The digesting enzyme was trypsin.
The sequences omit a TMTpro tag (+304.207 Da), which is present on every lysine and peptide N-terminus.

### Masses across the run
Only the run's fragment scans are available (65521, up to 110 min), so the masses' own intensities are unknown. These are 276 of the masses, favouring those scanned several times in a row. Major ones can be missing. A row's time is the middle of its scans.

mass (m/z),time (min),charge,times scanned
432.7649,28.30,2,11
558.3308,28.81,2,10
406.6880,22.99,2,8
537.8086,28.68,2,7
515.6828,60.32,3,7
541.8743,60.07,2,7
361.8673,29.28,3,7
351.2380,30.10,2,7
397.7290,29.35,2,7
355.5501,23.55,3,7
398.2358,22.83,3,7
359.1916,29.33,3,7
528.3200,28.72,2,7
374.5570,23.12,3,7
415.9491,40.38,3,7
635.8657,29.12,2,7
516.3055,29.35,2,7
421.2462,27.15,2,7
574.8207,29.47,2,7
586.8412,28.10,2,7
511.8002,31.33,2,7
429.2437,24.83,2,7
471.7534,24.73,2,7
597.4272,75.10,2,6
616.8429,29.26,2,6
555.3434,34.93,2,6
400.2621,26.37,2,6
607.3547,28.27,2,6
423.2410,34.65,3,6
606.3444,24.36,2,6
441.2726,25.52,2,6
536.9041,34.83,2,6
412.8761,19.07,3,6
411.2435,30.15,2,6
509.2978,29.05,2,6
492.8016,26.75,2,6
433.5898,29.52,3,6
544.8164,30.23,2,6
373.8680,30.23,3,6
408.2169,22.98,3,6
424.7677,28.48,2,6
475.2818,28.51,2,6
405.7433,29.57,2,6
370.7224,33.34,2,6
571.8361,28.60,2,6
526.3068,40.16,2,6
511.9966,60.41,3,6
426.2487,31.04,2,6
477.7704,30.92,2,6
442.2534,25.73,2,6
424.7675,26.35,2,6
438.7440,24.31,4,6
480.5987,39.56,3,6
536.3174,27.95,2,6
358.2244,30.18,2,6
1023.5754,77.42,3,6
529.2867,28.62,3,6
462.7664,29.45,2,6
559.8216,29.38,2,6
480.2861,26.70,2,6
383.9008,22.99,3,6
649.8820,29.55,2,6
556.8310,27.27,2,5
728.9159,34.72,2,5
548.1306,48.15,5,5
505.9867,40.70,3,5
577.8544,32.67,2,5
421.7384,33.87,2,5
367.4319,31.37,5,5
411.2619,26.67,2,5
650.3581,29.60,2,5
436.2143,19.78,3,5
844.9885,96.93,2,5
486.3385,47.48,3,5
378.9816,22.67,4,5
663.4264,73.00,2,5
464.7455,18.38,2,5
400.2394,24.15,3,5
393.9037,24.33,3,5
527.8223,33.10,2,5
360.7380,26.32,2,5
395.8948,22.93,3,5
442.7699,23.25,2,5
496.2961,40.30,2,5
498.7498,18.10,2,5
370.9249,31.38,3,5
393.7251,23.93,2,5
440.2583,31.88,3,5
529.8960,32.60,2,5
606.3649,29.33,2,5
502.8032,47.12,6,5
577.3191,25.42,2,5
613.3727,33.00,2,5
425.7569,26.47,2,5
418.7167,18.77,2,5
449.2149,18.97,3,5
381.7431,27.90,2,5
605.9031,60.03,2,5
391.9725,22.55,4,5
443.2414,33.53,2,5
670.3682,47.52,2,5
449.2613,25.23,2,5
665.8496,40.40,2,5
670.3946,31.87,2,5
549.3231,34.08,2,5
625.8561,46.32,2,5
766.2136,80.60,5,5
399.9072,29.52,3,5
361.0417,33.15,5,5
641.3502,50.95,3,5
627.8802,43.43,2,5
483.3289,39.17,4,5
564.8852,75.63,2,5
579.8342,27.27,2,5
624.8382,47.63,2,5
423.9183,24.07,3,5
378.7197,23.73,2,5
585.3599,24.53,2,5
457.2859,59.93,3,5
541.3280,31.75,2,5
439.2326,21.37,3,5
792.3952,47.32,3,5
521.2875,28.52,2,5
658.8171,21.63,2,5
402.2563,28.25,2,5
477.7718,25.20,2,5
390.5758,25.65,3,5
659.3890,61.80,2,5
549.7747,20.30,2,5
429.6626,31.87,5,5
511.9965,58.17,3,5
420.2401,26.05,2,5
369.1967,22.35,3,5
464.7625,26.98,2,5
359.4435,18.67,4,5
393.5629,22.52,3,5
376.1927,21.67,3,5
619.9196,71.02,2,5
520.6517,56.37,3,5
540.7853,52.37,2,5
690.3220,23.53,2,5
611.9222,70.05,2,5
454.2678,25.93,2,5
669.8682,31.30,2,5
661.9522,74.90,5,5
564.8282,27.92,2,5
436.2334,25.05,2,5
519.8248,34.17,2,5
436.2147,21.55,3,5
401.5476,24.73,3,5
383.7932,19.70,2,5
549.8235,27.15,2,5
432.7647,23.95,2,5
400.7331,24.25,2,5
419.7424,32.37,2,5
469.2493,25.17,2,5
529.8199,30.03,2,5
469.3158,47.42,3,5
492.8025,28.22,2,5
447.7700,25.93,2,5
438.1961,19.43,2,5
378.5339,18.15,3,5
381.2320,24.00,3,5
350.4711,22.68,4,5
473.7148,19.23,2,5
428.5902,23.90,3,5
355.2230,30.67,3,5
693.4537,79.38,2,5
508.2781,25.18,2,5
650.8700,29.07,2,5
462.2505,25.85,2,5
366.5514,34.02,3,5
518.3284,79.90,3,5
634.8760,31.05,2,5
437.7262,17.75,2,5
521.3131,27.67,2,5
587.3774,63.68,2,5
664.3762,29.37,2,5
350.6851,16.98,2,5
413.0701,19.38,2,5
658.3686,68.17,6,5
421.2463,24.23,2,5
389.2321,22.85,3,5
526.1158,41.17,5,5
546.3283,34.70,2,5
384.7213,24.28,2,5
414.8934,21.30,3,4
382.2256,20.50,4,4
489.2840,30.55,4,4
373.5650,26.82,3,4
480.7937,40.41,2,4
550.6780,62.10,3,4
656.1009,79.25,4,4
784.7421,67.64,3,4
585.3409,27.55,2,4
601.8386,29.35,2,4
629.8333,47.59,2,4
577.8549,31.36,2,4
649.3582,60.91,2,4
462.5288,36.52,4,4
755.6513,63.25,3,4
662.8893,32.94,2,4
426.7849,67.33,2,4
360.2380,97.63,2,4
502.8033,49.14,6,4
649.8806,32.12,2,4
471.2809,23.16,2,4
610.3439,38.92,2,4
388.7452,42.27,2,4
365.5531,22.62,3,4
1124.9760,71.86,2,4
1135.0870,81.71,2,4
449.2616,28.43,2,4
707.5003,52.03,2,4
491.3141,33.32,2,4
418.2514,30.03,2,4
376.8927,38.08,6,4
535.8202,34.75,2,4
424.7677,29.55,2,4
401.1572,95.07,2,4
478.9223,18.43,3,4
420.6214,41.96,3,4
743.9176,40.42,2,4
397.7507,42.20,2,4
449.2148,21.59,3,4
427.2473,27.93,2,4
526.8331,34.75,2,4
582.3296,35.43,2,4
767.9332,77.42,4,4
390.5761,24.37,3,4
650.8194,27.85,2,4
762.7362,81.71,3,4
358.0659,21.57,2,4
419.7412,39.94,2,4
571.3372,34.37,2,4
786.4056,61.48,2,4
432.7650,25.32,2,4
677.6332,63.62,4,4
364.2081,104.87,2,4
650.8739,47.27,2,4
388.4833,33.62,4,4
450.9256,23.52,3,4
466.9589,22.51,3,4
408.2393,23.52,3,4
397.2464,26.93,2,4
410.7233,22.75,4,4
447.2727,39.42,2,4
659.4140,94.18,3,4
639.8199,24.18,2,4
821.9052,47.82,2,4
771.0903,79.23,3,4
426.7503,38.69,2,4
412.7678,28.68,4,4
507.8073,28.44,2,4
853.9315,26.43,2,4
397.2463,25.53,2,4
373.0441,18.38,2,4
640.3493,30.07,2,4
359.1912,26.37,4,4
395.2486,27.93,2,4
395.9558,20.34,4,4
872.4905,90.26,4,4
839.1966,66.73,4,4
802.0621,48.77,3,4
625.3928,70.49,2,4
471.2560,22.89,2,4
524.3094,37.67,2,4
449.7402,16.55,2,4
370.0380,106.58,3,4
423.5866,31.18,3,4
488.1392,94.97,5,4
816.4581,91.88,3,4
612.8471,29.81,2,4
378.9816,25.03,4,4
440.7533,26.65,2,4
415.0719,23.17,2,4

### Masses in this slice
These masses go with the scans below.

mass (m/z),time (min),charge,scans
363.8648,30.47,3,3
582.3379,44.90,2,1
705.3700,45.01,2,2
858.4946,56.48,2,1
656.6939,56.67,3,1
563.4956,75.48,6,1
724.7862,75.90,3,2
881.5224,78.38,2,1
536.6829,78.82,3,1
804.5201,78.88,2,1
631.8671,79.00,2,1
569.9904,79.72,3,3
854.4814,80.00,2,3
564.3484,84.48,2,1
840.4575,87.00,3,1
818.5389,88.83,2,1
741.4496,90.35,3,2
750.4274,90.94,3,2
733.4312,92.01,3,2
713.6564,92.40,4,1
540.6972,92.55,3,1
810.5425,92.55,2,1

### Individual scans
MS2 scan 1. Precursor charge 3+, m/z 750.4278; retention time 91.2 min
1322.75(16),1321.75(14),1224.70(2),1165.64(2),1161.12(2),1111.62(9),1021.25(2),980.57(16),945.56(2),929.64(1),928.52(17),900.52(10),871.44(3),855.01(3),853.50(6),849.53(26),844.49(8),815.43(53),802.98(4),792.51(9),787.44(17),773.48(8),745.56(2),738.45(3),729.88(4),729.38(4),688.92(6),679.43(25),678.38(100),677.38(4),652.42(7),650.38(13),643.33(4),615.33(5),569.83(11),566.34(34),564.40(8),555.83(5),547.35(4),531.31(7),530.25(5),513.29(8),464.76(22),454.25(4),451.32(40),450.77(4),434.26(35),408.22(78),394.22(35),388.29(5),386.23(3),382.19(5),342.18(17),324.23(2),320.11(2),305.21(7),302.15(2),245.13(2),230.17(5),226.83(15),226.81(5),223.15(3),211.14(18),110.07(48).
Peak labels: H immonium = 110.07, internal IP = 211.14, internal PF = 245.13, internal MGL = 302.15, intact tag = 305.21, internal MMG = 320.11, internal IPL = 324.23, internal PLM = 342.18, internal PFH = 382.19, b4^2 = 408.22, b1 = 434.26, y1 = 451.32, b5^2 = 464.76, b6^2 = 513.29, internal PLMMG = 530.25, b2 = 531.31, y2 = 566.34, b7^2 = 569.83, internal PLMMGL = 643.33, a3 = 650.38, b3 = 678.38, y3 = 679.43, b10^2 = 729.38, b10^2 13C = 729.88, a4 = 787.44, y4 = 792.51, b4 = 815.43, y5 = 849.53, a5 = 900.52, b5 = 928.52, y6 = 980.57, y7 = 1111.62, y8 = 1224.70, y9 = 1321.75, y9 13C = 1322.75
First choice: EPFHIPLMMGLLDK
Estimated probability: 99%
Alternative assignments: none close

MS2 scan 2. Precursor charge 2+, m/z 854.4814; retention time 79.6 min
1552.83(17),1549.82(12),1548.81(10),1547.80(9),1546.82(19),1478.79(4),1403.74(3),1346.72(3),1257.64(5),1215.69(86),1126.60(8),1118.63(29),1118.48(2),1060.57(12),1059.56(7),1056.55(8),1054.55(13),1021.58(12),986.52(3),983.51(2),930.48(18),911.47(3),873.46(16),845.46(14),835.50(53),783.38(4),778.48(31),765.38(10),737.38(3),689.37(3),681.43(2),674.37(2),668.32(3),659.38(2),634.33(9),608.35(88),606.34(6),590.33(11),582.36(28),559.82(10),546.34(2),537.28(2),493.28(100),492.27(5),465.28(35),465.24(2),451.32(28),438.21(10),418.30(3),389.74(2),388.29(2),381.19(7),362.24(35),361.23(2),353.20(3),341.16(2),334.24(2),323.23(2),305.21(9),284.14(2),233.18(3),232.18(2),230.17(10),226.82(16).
Peak labels: internal PW = 284.14, intact tag = 305.21, a1 = 334.24, internal PWG = 341.16, b1 = 362.24, internal PPW = 381.19, internal PPWG = 438.21, y1 = 451.32, a2 = 465.28, b2 = 493.28, internal PWGPV = 537.28, y7^2 = 559.82, y2 = 582.36, b3 = 590.33, y8^2 = 608.35, internal PPWGPV = 634.33, internal PWGPVM = 668.32, y3 = 681.43, y4 = 778.48, y5 = 835.50, a5 = 845.46, b5 = 873.46, b6 = 930.48, y6 = 1021.58, y7 = 1118.63, b8 = 1126.60, y8 = 1215.69, b9 = 1257.64, y9 = 1346.72
First choice: GMPPWGPVMK
Estimated probability: 99%
Alternative assignments: none close

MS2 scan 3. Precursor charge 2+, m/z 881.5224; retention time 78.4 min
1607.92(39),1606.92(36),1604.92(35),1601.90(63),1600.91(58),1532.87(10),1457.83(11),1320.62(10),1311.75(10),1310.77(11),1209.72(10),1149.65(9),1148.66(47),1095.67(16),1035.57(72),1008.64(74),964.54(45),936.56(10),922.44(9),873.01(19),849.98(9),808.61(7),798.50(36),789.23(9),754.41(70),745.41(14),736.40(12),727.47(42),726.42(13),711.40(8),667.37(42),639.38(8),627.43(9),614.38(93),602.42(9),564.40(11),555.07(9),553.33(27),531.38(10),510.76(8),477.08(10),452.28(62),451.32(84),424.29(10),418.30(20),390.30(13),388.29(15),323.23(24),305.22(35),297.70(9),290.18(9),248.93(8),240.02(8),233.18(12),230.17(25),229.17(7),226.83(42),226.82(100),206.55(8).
Peak labels: intact tag = 305.22, a1 = 424.29, y1 = 451.32, b1 = 452.28, b2 = 553.33, y2 = 614.38, a3 = 639.38, b3 = 667.37, a4 = 726.42, y3 = 727.47, b4-H2O = 736.40, b4 = 754.41, y4 = 798.50, precursor-NH3^2 = 873.01, b6 = 964.54, y6 = 1008.64, b7 = 1035.57, y7 = 1095.67, b8 = 1148.66, y8 = 1209.72, y9 = 1310.77
First choice: FTNSPLAIYK
Estimated probability: 99%
Alternative assignments: none close

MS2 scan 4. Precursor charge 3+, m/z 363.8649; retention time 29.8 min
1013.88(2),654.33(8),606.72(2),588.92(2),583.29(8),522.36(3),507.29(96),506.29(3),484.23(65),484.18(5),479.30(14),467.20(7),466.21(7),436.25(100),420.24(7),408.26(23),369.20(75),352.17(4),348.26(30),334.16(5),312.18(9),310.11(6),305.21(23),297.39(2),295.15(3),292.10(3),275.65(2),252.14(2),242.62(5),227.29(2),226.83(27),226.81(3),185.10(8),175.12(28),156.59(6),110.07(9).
Peak labels: H immonium = 110.07, y2^2 = 156.59, y1 = 175.12, y3^2 = 185.10, y4^2 = 242.62, y2-NH3 = 295.15, intact tag = 305.21, internal N(deam)GH = 310.11, y2 = 312.18, y3-NH3 = 352.17, y3 = 369.20, a1 = 408.26, b1 = 436.25, y4-H2O = 466.21, y4-NH3 = 467.20, a2 = 479.30, y4 = 484.23, b2 = 507.29, y5 = 583.29, y6 = 654.33
First choice: MAVN(deam)GHR
Estimated probability: 99%
Alternative assignments: none close

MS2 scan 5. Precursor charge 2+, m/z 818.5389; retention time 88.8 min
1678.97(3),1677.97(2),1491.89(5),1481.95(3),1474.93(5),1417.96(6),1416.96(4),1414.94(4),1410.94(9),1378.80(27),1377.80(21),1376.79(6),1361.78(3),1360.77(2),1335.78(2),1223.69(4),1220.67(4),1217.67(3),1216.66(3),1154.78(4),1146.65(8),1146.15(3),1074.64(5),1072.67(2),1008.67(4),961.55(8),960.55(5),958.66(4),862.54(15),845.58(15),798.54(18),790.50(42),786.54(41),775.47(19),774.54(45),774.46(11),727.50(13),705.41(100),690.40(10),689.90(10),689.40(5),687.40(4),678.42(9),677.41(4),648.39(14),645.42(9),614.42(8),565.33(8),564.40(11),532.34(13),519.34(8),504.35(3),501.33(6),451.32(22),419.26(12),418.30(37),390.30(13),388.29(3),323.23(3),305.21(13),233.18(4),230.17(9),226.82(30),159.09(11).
Peak labels: intact tag = 305.21, a1 = 390.30, b1 = 418.30, y1 = 451.32, b2-CH4SO = 501.33, y2 = 564.40, b2 = 565.33, b3-CH4SO = 614.42, b3 = 678.42, b4-CH4SO = 727.50, y4 = 774.54, precursor-CH4SO^2 = 786.54, b5-CH4SO = 798.54, y5 = 845.58, b5 = 862.54, y6 = 958.66, b7-CH4SO = 1008.67, b7 = 1072.67, y8-CH4SO = 1154.78
First choice: LM(ox)LLAPIIK
Estimated probability: 99%
Alternative assignments: none close
Likely interfering peptide: NLIEWLPGSTIWAGKR/3 at m/z 817.14, with b2 = 532.34, b3 = 645.42, b4 = 774.46, b5 = 960.55, y10 = 1376.79

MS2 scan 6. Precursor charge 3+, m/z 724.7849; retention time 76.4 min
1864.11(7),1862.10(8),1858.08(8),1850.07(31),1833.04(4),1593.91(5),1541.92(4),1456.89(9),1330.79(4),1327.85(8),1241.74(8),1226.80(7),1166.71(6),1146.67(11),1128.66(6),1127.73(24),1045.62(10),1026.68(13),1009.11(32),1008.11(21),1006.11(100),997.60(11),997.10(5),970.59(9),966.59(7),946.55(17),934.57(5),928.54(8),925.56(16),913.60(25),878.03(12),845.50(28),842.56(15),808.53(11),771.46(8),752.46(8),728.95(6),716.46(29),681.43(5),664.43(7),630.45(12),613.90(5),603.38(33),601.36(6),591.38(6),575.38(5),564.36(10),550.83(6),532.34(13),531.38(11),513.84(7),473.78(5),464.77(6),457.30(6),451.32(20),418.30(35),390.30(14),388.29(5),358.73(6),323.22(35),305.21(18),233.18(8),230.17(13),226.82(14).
Peak labels: intact tag = 305.21, a1 = 390.30, b1 = 418.30, y1 = 451.32, b2 = 532.34, y5^2 = 613.90, y8^2 = 771.46, y10^2 = 878.03, y5 = 1226.80, y8 = 1541.92
First choice: LNVSNNPFVKK
Estimated probability: 30%
Alternative assignments: none close

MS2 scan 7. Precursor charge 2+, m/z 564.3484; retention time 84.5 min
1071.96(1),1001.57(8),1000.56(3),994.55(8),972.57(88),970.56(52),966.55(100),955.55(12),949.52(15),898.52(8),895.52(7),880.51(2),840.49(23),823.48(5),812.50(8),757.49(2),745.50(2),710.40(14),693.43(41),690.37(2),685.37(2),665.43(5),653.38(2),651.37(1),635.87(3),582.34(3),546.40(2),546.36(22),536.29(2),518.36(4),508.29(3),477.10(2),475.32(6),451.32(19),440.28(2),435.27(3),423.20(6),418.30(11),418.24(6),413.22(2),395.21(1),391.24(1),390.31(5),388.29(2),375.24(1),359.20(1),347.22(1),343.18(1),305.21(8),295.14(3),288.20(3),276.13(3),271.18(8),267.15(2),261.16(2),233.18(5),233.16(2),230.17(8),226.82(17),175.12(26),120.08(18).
Peak labels: F immonium = 120.08, y1 = 175.12, y2-NH3 = 271.18, internal GAF = 276.13, y2 = 288.20, intact tag = 305.21, a1 = 390.31, y3-NH3 = 418.24, b1 = 418.30, internal GAFF = 423.20, y3 = 435.27, b2 = 475.32, a3 = 518.36, b3 = 546.36, y4 = 582.34, y5 = 653.38, a4 = 665.43, b4 = 693.43, y6 = 710.40, a5 = 812.50, b5 = 840.49
First choice: LGAFFIR
Estimated probability: 99%
Alternative assignments: none close

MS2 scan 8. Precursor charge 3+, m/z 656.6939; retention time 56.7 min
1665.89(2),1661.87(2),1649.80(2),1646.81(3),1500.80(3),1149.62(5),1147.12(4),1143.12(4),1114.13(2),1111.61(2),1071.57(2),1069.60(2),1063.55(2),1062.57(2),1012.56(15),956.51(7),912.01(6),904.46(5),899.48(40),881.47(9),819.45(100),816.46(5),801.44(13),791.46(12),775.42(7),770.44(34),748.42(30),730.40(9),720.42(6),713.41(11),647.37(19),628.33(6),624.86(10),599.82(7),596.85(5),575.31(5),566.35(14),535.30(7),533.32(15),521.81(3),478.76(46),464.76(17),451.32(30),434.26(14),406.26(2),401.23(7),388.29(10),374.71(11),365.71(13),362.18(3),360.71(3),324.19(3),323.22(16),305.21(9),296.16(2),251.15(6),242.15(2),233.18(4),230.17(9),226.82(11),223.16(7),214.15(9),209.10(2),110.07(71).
Peak labels: H immonium = 110.07, internal AH = 209.10, internal HI-CO = 223.16, internal HI = 251.15, intact tag = 305.21, a1 = 406.26, b1 = 434.26, y1 = 451.32, b6^2 = 478.76, b2 = 533.32, b7^2 = 535.30, y2 = 566.35, y7^2 = 575.31, b8^2 = 599.82, b9^2 = 628.33, b3 = 647.37, y3 = 713.41, a4 = 720.42, b4-H2O = 730.40, b4 = 748.42, y4 = 770.44, a5 = 791.46, b5-H2O = 801.44, b5 = 819.45, y5-H2O = 881.47, y5 = 899.48, b6 = 956.51, y6 = 1012.56, b7 = 1069.60, y7 = 1149.62
First choice: EVNTAHIEGFDK
Estimated probability: 99%
Alternative assignments: none close

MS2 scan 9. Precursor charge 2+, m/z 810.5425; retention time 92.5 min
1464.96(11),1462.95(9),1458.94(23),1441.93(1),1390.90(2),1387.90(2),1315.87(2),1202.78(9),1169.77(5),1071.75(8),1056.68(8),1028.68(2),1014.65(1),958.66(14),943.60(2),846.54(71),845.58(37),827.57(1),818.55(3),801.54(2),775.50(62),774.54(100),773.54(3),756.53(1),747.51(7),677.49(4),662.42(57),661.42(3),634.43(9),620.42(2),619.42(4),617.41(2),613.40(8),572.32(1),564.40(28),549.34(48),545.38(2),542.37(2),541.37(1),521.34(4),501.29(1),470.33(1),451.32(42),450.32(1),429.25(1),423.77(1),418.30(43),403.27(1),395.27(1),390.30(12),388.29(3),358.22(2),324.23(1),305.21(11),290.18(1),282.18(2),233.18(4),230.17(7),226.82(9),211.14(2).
Relative to scan 5, this peptide measures about 15.99 Da lighter. Recurring here: scan 5's b1, y1, y2, y4, y5 and y6. Shifted by that mass: scan 5's b2 to 549.34, b3 to 662.42, b5 to 846.54, b7 to 1056.68.
Peak labels: internal PI = 211.14, internal LAP = 282.18, intact tag = 305.21, internal PII = 324.23, internal MLL = 358.22, a1 = 390.30, internal LLAP = 395.27, b1 = 418.30, internal MLLA = 429.25, y1 = 451.32, a2 = 521.34, b2 = 549.34, y2 = 564.40, a3 = 634.43, b3 = 662.42, y3 = 677.49, a4 = 747.51, y4-H2O = 756.53, y4 = 774.54, b4 = 775.50, precursor-H2O^2 = 801.54, a5 = 818.55, y5 = 845.58, b5 = 846.54, b6 = 943.60, y6 = 958.66, a7 = 1028.68, b7 = 1056.68, y7 = 1071.75, b8 = 1169.77, y8 = 1202.78
First choice: LMLLAPIIK
Estimated probability: 99%
Alternative assignments: none close

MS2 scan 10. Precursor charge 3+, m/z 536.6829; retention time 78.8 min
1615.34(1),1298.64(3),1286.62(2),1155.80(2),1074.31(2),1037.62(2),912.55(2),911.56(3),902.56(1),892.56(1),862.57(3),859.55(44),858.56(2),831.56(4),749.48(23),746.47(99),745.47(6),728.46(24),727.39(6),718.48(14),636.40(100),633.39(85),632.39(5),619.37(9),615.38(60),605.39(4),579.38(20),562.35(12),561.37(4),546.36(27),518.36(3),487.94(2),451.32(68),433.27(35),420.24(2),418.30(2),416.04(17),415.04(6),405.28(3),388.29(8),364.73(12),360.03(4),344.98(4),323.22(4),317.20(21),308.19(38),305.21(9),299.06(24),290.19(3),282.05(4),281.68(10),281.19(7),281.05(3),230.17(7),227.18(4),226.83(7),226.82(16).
Peak labels: internal IL = 227.18, y2-NH3^2 = 281.68, y2^2 = 290.19, intact tag = 305.21, a1 = 405.28, b1 = 433.27, y1 = 451.32, a2 = 518.36, b2 = 546.36, y2-H2O = 561.37, y2-NH3 = 562.35, y2 = 579.38, a3 = 605.39, b3-H2O = 615.38, y3-NH3 = 619.37, b3 = 633.39, y3 = 636.40, a4 = 718.48, b4-H2O = 728.46, b4 = 746.47, y4 = 749.48, a5 = 831.56, b5 = 859.55, y5 = 862.57
First choice: QISILLGQK
Estimated probability: 99%
Alternative assignments: none close

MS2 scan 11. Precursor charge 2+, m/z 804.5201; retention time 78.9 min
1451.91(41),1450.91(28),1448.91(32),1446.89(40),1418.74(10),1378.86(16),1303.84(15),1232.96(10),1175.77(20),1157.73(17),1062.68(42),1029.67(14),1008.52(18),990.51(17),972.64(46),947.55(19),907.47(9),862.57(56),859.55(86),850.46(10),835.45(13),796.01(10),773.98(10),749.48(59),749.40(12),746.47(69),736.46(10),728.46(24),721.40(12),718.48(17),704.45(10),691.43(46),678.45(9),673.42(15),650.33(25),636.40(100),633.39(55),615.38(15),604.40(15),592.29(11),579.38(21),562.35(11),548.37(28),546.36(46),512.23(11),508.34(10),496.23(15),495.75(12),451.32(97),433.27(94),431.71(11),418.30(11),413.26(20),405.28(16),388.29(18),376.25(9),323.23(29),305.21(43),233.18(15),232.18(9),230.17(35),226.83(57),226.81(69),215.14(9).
Same neutral mass as scan 10, in a different charge state and at about the same time. Recurring here: that scan's b3, b4, b5, y1, y2, y3, y4 and y5.
Peak labels: intact tag = 305.21, a1 = 405.28, b1 = 433.27, y1 = 451.32, b2 = 546.36, y2-NH3 = 562.35, y2 = 579.38, b3-H2O = 615.38, b3 = 633.39, y3 = 636.40, a4 = 718.48, b4-H2O = 728.46, b4 = 746.47, y4 = 749.48, precursor-NH3^2 = 796.01, b5 = 859.55, y5 = 862.57, b6 = 972.64, b7 = 1029.67, y7 = 1062.68, y8 = 1175.77
First choice: QISILLGQK
Estimated probability: 99%
Alternative assignments: none close

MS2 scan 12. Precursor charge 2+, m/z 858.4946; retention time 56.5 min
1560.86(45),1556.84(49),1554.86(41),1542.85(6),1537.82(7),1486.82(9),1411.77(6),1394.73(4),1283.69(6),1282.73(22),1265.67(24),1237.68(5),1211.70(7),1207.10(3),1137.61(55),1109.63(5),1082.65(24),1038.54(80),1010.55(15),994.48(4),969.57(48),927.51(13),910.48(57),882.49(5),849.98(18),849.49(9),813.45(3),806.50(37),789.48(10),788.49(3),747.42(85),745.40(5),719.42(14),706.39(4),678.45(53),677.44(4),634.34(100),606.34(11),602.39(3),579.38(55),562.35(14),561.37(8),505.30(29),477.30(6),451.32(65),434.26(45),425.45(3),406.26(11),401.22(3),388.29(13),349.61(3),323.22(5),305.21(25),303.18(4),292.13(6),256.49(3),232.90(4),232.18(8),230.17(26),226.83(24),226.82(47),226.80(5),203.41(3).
Peak labels: internal YQ = 292.13, intact tag = 305.21, a1 = 406.26, b1 = 434.26, y1 = 451.32, a2 = 477.30, b2 = 505.30, y2-H2O = 561.37, y2-NH3 = 562.35, y2 = 579.38, b3 = 634.34, y3 = 678.45, a4 = 719.42, b4 = 747.42, y4-H2O = 788.49, y4-NH3 = 789.48, y4 = 806.50, precursor-H2O^2 = 849.49, precursor-NH3^2 = 849.98, a5 = 882.49, b5 = 910.48, y5 = 969.57, a6 = 1010.55, b6 = 1038.54, y6 = 1082.65, b7 = 1137.61, y7 = 1211.70, a8 = 1237.68, b8 = 1265.67, y8 = 1282.73
First choice: EAEIYQVQK
Estimated probability: 99%
Alternative assignments: none close

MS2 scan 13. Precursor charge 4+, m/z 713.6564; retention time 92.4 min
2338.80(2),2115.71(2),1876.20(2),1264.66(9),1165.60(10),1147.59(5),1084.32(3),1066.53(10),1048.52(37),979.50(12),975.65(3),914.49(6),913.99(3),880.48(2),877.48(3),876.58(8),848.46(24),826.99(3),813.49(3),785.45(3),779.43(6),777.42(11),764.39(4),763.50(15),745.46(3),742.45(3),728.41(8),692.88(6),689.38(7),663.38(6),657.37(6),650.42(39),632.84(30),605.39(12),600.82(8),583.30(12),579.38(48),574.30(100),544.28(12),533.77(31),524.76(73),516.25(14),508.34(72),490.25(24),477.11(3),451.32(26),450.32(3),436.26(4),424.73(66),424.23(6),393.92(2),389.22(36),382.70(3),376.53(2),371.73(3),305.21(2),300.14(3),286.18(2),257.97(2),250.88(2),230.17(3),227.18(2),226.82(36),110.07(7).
Peak labels: H immonium = 110.07, intact tag = 305.21, y4^2 = 371.73, y1 = 451.32, b7^2 = 544.28, b8^2 = 600.82, y3 = 605.39, b9^2 = 657.37, b10^2 = 692.88, b11^2 = 728.41, y4 = 742.45, b4 = 779.43, y5 = 813.49, b14^2 = 913.99, b14^2 13C = 914.49
First choice: FQQAHNGILAAIEEVIAHGPK
Estimated probability: 85%
Alternative assignments: none close

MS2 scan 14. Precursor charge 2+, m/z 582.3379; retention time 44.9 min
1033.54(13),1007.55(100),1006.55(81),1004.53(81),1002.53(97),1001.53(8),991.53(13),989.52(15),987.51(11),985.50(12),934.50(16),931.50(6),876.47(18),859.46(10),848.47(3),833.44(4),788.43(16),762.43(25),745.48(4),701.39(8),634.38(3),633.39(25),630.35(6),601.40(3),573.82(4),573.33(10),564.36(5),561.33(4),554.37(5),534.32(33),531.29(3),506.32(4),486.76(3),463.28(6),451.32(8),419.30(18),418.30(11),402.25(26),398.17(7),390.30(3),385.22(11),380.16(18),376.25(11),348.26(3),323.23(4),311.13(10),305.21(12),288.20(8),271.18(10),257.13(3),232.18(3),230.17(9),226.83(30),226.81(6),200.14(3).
Peak labels: y2-NH3 = 271.18, y2 = 288.20, intact tag = 305.21, a1 = 348.26, b1 = 376.25, y3-NH3 = 385.22, y3 = 402.25, b2 = 463.28, a3 = 506.32, y4 = 531.29, b3 = 534.32, precursor-H2O^2 = 573.33, precursor-NH3^2 = 573.82, y5 = 630.35, b4 = 633.39, y6 = 701.39, b5 = 762.43, y7 = 788.43, a6 = 848.47, b6 = 876.47
First choice: ASAVENLR
Estimated probability: 99%
Alternative assignments: none close

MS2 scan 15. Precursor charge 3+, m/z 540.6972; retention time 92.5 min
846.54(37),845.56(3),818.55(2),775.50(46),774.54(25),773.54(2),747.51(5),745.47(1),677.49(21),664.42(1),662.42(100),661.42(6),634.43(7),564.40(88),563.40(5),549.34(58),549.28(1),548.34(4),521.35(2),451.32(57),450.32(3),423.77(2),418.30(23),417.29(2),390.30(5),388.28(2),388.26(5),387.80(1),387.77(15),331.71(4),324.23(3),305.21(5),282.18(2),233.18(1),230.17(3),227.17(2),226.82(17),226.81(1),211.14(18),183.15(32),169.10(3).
Same neutral mass as scan 9, in a different charge state and at about the same time. Recurring here: scan 9's b2, b3, b4, b5, y1, y2, y3 and y4.
Peak labels: internal AP = 169.10, internal PI-CO = 183.15, internal PI = 211.14, internal LL = 227.17, internal LAP = 282.18, intact tag = 305.21, internal PII = 324.23, y4^2 = 387.77, a1 = 390.30, b1 = 418.30, y1 = 451.32, a2 = 521.35, b2 = 549.34, y2 = 564.40, a3 = 634.43, b3 = 662.42, y3 = 677.49, a4 = 747.51, y4 = 774.54, b4 = 775.50, a5 = 818.55, b5 = 846.54
First choice: LMLLAPIIK
Estimated probability: 99%
Alternative assignments: none close

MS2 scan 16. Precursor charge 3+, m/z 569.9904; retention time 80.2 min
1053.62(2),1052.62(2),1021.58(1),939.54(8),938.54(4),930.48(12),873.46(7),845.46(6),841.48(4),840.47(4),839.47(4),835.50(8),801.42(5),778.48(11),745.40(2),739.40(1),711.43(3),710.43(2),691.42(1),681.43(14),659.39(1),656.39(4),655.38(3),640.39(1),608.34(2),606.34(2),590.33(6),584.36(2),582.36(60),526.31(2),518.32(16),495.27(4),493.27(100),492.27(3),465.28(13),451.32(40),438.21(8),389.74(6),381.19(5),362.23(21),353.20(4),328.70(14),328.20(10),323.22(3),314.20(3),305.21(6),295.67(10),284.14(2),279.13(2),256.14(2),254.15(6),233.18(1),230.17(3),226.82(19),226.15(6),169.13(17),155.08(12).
The same neutral mass as scan 2, at another charge. Recurring here: that scan's b6, y1, y2, y3, y4, y5, y6 and y8^2.
Peak labels: internal GP = 155.08, internal GPV = 254.15, internal PW-CO = 256.14, internal PW = 284.14, intact tag = 305.21, b1 = 362.23, internal PPW = 381.19, y4^2 = 389.74, internal PPWG = 438.21, y1 = 451.32, a2 = 465.28, b2 = 493.27, y2 = 582.36, b3 = 590.33, y8^2 = 608.34, y3 = 681.43, y4 = 778.48, y5 = 835.50, a5 = 845.46, b5 = 873.46, b6 = 930.48, y6 = 1021.58
First choice: GMPPWGPVMK
Estimated probability: 99%
Alternative assignments: none close

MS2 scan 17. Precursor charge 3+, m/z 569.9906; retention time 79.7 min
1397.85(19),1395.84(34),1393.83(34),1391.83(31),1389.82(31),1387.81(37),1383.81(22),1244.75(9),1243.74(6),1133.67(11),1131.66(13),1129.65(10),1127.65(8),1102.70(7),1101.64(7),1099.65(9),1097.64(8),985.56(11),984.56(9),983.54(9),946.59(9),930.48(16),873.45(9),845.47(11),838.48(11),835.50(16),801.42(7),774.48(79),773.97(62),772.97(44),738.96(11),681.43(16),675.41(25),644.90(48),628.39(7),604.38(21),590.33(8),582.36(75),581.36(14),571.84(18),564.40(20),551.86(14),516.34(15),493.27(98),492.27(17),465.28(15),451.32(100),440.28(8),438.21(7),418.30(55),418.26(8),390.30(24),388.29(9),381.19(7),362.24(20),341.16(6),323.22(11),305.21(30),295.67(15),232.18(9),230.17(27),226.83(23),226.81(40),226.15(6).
Same precursor as scan 16 and at about the same time. Recurring here: that scan's b2, b3, b5, b6, y1, y2, y3 and y5.
Peak labels: intact tag = 305.21, internal PWG = 341.16, b1 = 362.24, internal PPW = 381.19, internal PPWG = 438.21, y1 = 451.32, a2 = 465.28, b2 = 493.27, y2 = 582.36, b3 = 590.33, y3 = 681.43, y5 = 835.50, a5 = 845.47, b5 = 873.45, b6 = 930.48
First choice: GMPPWGPVMK
Estimated probability: 99%
Alternative assignments: none close

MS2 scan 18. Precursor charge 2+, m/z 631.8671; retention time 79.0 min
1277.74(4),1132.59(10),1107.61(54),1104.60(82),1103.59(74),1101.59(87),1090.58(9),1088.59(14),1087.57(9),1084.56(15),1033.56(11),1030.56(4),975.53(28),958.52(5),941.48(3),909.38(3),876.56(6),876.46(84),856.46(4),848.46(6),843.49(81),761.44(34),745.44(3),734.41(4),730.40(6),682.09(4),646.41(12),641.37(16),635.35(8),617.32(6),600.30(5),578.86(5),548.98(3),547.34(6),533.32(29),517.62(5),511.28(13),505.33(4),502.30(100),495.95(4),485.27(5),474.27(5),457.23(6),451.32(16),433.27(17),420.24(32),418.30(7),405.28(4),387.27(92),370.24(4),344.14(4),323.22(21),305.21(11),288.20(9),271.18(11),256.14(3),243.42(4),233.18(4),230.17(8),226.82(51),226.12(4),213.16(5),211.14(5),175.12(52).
Peak labels: y1 = 175.12, internal VI = 213.16, y2-NH3 = 271.18, y2 = 288.20, intact tag = 305.21, internal LDD = 344.14, y3-NH3 = 370.24, y3 = 387.27, b1 = 420.24, internal LLDD = 457.23, y4-NH3 = 485.27, y4 = 502.30, a2 = 505.33, b2 = 533.32, y5-NH3 = 600.30, y5 = 617.32, b3 = 646.41, y6 = 730.40, b4 = 761.44, y7 = 843.49, b5 = 876.46, b6 = 975.53
First choice: DLLDDVIR
Estimated probability: 99%
Alternative assignments: none close

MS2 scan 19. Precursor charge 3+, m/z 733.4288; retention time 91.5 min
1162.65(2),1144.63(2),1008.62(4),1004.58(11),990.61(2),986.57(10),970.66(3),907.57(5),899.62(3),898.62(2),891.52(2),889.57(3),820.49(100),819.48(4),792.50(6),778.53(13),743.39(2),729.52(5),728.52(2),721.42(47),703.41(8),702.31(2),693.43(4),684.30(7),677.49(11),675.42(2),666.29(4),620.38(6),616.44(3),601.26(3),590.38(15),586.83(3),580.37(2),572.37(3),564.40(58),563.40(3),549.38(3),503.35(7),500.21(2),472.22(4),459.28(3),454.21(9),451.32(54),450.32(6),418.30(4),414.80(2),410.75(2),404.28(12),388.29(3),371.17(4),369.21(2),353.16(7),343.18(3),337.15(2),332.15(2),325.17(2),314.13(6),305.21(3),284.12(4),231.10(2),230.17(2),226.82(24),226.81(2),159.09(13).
Peak labels: W immonium = 159.09, internal TE = 231.10, intact tag = 305.21, internal TET-H2O = 314.13, internal TET = 332.15, internal PSW-H2O = 353.16, internal PSW = 371.17, b1 = 404.28, y1 = 451.32, internal PSWT = 472.22, b2 = 503.35, y2 = 564.40, b3-H2O = 572.37, b3 = 590.38, internal PSWTE = 601.26, y3 = 677.49, a4 = 693.43, internal PSWTET = 702.31, b4-H2O = 703.41, b4 = 721.42, y4 = 778.53, a5 = 792.50, b5 = 820.49, y5-H2O = 889.57, y5 = 907.57, b7-H2O = 986.57, y6-H2O = 990.61, b7 = 1004.58, y6 = 1008.62
First choice: VVSMVPSWTETLLK
Estimated probability: 99%
Alternative assignments: none close

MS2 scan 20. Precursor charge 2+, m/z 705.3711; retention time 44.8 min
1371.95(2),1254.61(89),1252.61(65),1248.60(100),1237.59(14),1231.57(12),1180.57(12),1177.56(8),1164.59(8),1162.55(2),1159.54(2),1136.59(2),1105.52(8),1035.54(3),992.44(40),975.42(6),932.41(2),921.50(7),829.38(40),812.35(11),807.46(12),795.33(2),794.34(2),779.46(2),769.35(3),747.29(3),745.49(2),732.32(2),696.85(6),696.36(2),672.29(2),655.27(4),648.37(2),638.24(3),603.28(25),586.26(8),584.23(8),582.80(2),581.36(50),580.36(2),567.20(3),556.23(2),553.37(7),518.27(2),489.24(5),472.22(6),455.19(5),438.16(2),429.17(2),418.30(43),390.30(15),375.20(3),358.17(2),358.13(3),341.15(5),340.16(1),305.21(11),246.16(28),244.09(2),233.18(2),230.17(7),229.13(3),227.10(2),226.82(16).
Peak labels: internal PE = 227.10, y2-NH3 = 229.13, internal EN = 244.09, y2 = 246.16, intact tag = 305.21, internal PEN = 341.15, internal ENN = 358.13, y3-NH3 = 358.17, y3 = 375.20, a1 = 390.30, b1 = 418.30, internal NNEA = 429.17, internal PENN = 455.19, y4-NH3 = 472.22, y4 = 489.24, a2 = 553.37, b2 = 581.36, internal PENNE = 584.23, y5-NH3 = 586.26, y5 = 603.28, internal PENNEA = 655.27, precursor-H2O^2 = 696.36, precursor-NH3^2 = 696.85, y6 = 732.32, a4 = 779.46, b4 = 807.46, y7-NH3 = 812.35, y7 = 829.38, b5 = 921.50, y8-NH3 = 975.42, y8 = 992.44, b6 = 1035.54, a7 = 1136.59, b7 = 1164.59
First choice: LYPENNEAR
Estimated probability: 99%
Alternative assignments: none close

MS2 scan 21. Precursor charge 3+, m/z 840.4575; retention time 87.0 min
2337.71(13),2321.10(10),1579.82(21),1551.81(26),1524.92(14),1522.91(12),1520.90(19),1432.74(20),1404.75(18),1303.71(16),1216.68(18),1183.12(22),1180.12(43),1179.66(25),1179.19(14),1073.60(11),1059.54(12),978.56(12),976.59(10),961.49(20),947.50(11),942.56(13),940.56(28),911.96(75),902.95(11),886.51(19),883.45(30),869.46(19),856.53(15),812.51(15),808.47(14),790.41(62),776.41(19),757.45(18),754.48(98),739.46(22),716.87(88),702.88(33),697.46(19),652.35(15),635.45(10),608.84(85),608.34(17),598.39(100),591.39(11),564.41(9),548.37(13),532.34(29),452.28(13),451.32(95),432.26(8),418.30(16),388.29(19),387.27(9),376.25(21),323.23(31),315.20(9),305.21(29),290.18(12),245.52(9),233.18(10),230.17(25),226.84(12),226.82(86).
Peak labels: intact tag = 305.21, y1 = 451.32, y2 = 598.39, b8^2 = 608.84, b9^2 = 652.35, y3 = 697.46, b10^2 = 716.87, y4 = 754.48, b11^2 = 790.41, b12^2 = 883.45, b5-NH3 = 886.51, b13-H2O^2 = 902.95, b13^2 = 911.96, y5 = 940.56, b14^2 = 961.49, b8 = 1216.68, b9 = 1303.71, a10 = 1404.75, b10 = 1432.74, a11 = 1551.81, b11 = 1579.82
First choice: TRLPMPTDSEFWGVFK
Estimated probability: 99%
Alternative assignments: none close

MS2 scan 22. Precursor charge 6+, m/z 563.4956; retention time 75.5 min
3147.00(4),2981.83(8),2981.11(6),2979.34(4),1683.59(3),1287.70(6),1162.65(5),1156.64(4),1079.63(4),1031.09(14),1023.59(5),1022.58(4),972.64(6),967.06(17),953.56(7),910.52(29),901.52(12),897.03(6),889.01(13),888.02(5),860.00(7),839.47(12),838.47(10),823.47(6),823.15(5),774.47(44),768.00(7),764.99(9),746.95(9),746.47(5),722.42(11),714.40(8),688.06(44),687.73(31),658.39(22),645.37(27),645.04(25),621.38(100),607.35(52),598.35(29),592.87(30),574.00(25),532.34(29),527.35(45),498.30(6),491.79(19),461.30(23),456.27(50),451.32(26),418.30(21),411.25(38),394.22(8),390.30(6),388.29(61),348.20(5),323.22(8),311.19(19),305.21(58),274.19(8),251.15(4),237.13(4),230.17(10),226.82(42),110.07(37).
Peak labels: H immonium = 110.07, internal HV = 237.13, internal LH = 251.15, y2 = 274.19, intact tag = 305.21, y5^2 = 311.19, internal PLH = 348.20, a1 = 390.30, y3-NH3 = 394.22, y3 = 411.25, b1 = 418.30, b5^2 = 456.27, b6^2 = 491.79, b10^3 = 498.30, y6^2 = 527.35, b2 = 532.34, y7^2 = 592.87, b13^3 = 607.35, y5 = 621.38, b14^3 = 645.04, y8^2 = 658.39, b15^3 = 687.73, b15^3 13C = 688.06, y9^2 = 722.42, a4 = 746.47, b10^2 = 746.95, b4 = 774.47, b12^2 = 860.00, b13-H2O^2 = 901.52, b13^2 = 910.52, b14^2 = 967.06, b15-NH3^2 = 1022.58, b15^2 = 1031.09
First choice: LNLEHAQILRPETIQMMKPLHVR
Estimated probability: 99%
Alternative assignments: none close

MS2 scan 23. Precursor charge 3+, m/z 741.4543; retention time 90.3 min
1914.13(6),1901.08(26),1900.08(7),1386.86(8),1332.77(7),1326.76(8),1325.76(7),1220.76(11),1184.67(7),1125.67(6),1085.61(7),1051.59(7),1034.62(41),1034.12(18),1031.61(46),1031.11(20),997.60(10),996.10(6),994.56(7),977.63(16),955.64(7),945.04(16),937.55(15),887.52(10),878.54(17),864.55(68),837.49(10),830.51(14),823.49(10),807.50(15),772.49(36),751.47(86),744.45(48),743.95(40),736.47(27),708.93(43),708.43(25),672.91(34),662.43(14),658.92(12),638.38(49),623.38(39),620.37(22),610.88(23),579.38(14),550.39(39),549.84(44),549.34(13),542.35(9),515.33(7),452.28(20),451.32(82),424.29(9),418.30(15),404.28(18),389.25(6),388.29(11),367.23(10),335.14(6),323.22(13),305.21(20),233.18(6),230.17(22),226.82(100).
Peak labels: intact tag = 305.21, a1 = 424.29, y1 = 451.32, b1 = 452.28, b4^2 = 549.84, y2 = 550.39, b5^2 = 623.38, b6^2 = 672.91, b7^2 = 708.43, b7^2 13C = 708.93, y3 = 736.47, b8^2 = 743.95, b8^2 13C = 744.45, y4 = 807.50, y5 = 878.54
First choice: FVKDFVAAWVK
Estimated probability: 99%
Alternative assignments: none close

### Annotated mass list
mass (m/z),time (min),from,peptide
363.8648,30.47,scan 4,MAVN(deam)GHR
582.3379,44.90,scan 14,ASAVENLR
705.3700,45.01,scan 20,LYPENNEAR
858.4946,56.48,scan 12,EAEIYQVQK
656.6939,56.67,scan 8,EVNTAHIEGFDK
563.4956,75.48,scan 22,LNLEHAQILRPETIQMMKPLHVR
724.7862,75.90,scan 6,LNVSNNPFVKK (only a guess)
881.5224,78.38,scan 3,FTNSPLAIYK
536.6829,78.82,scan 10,QISILLGQK
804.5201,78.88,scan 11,QISILLGQK
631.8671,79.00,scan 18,DLLDDVIR
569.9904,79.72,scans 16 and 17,GMPPWGPVMK
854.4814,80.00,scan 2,GMPPWGPVMK
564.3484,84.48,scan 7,LGAFFIR
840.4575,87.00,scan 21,TRLPMPTDSEFWGVFK
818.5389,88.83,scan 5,LM(ox)LLAPIIK
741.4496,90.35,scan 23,FVKDFVAAWVK
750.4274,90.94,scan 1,EPFHIPLMMGLLDK
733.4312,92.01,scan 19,VVSMVPSWTETLLK
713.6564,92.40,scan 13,FQQAHNGILAAIEEVIAHGPK
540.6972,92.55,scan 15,LMLLAPIIK
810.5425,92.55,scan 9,LMLLAPIIK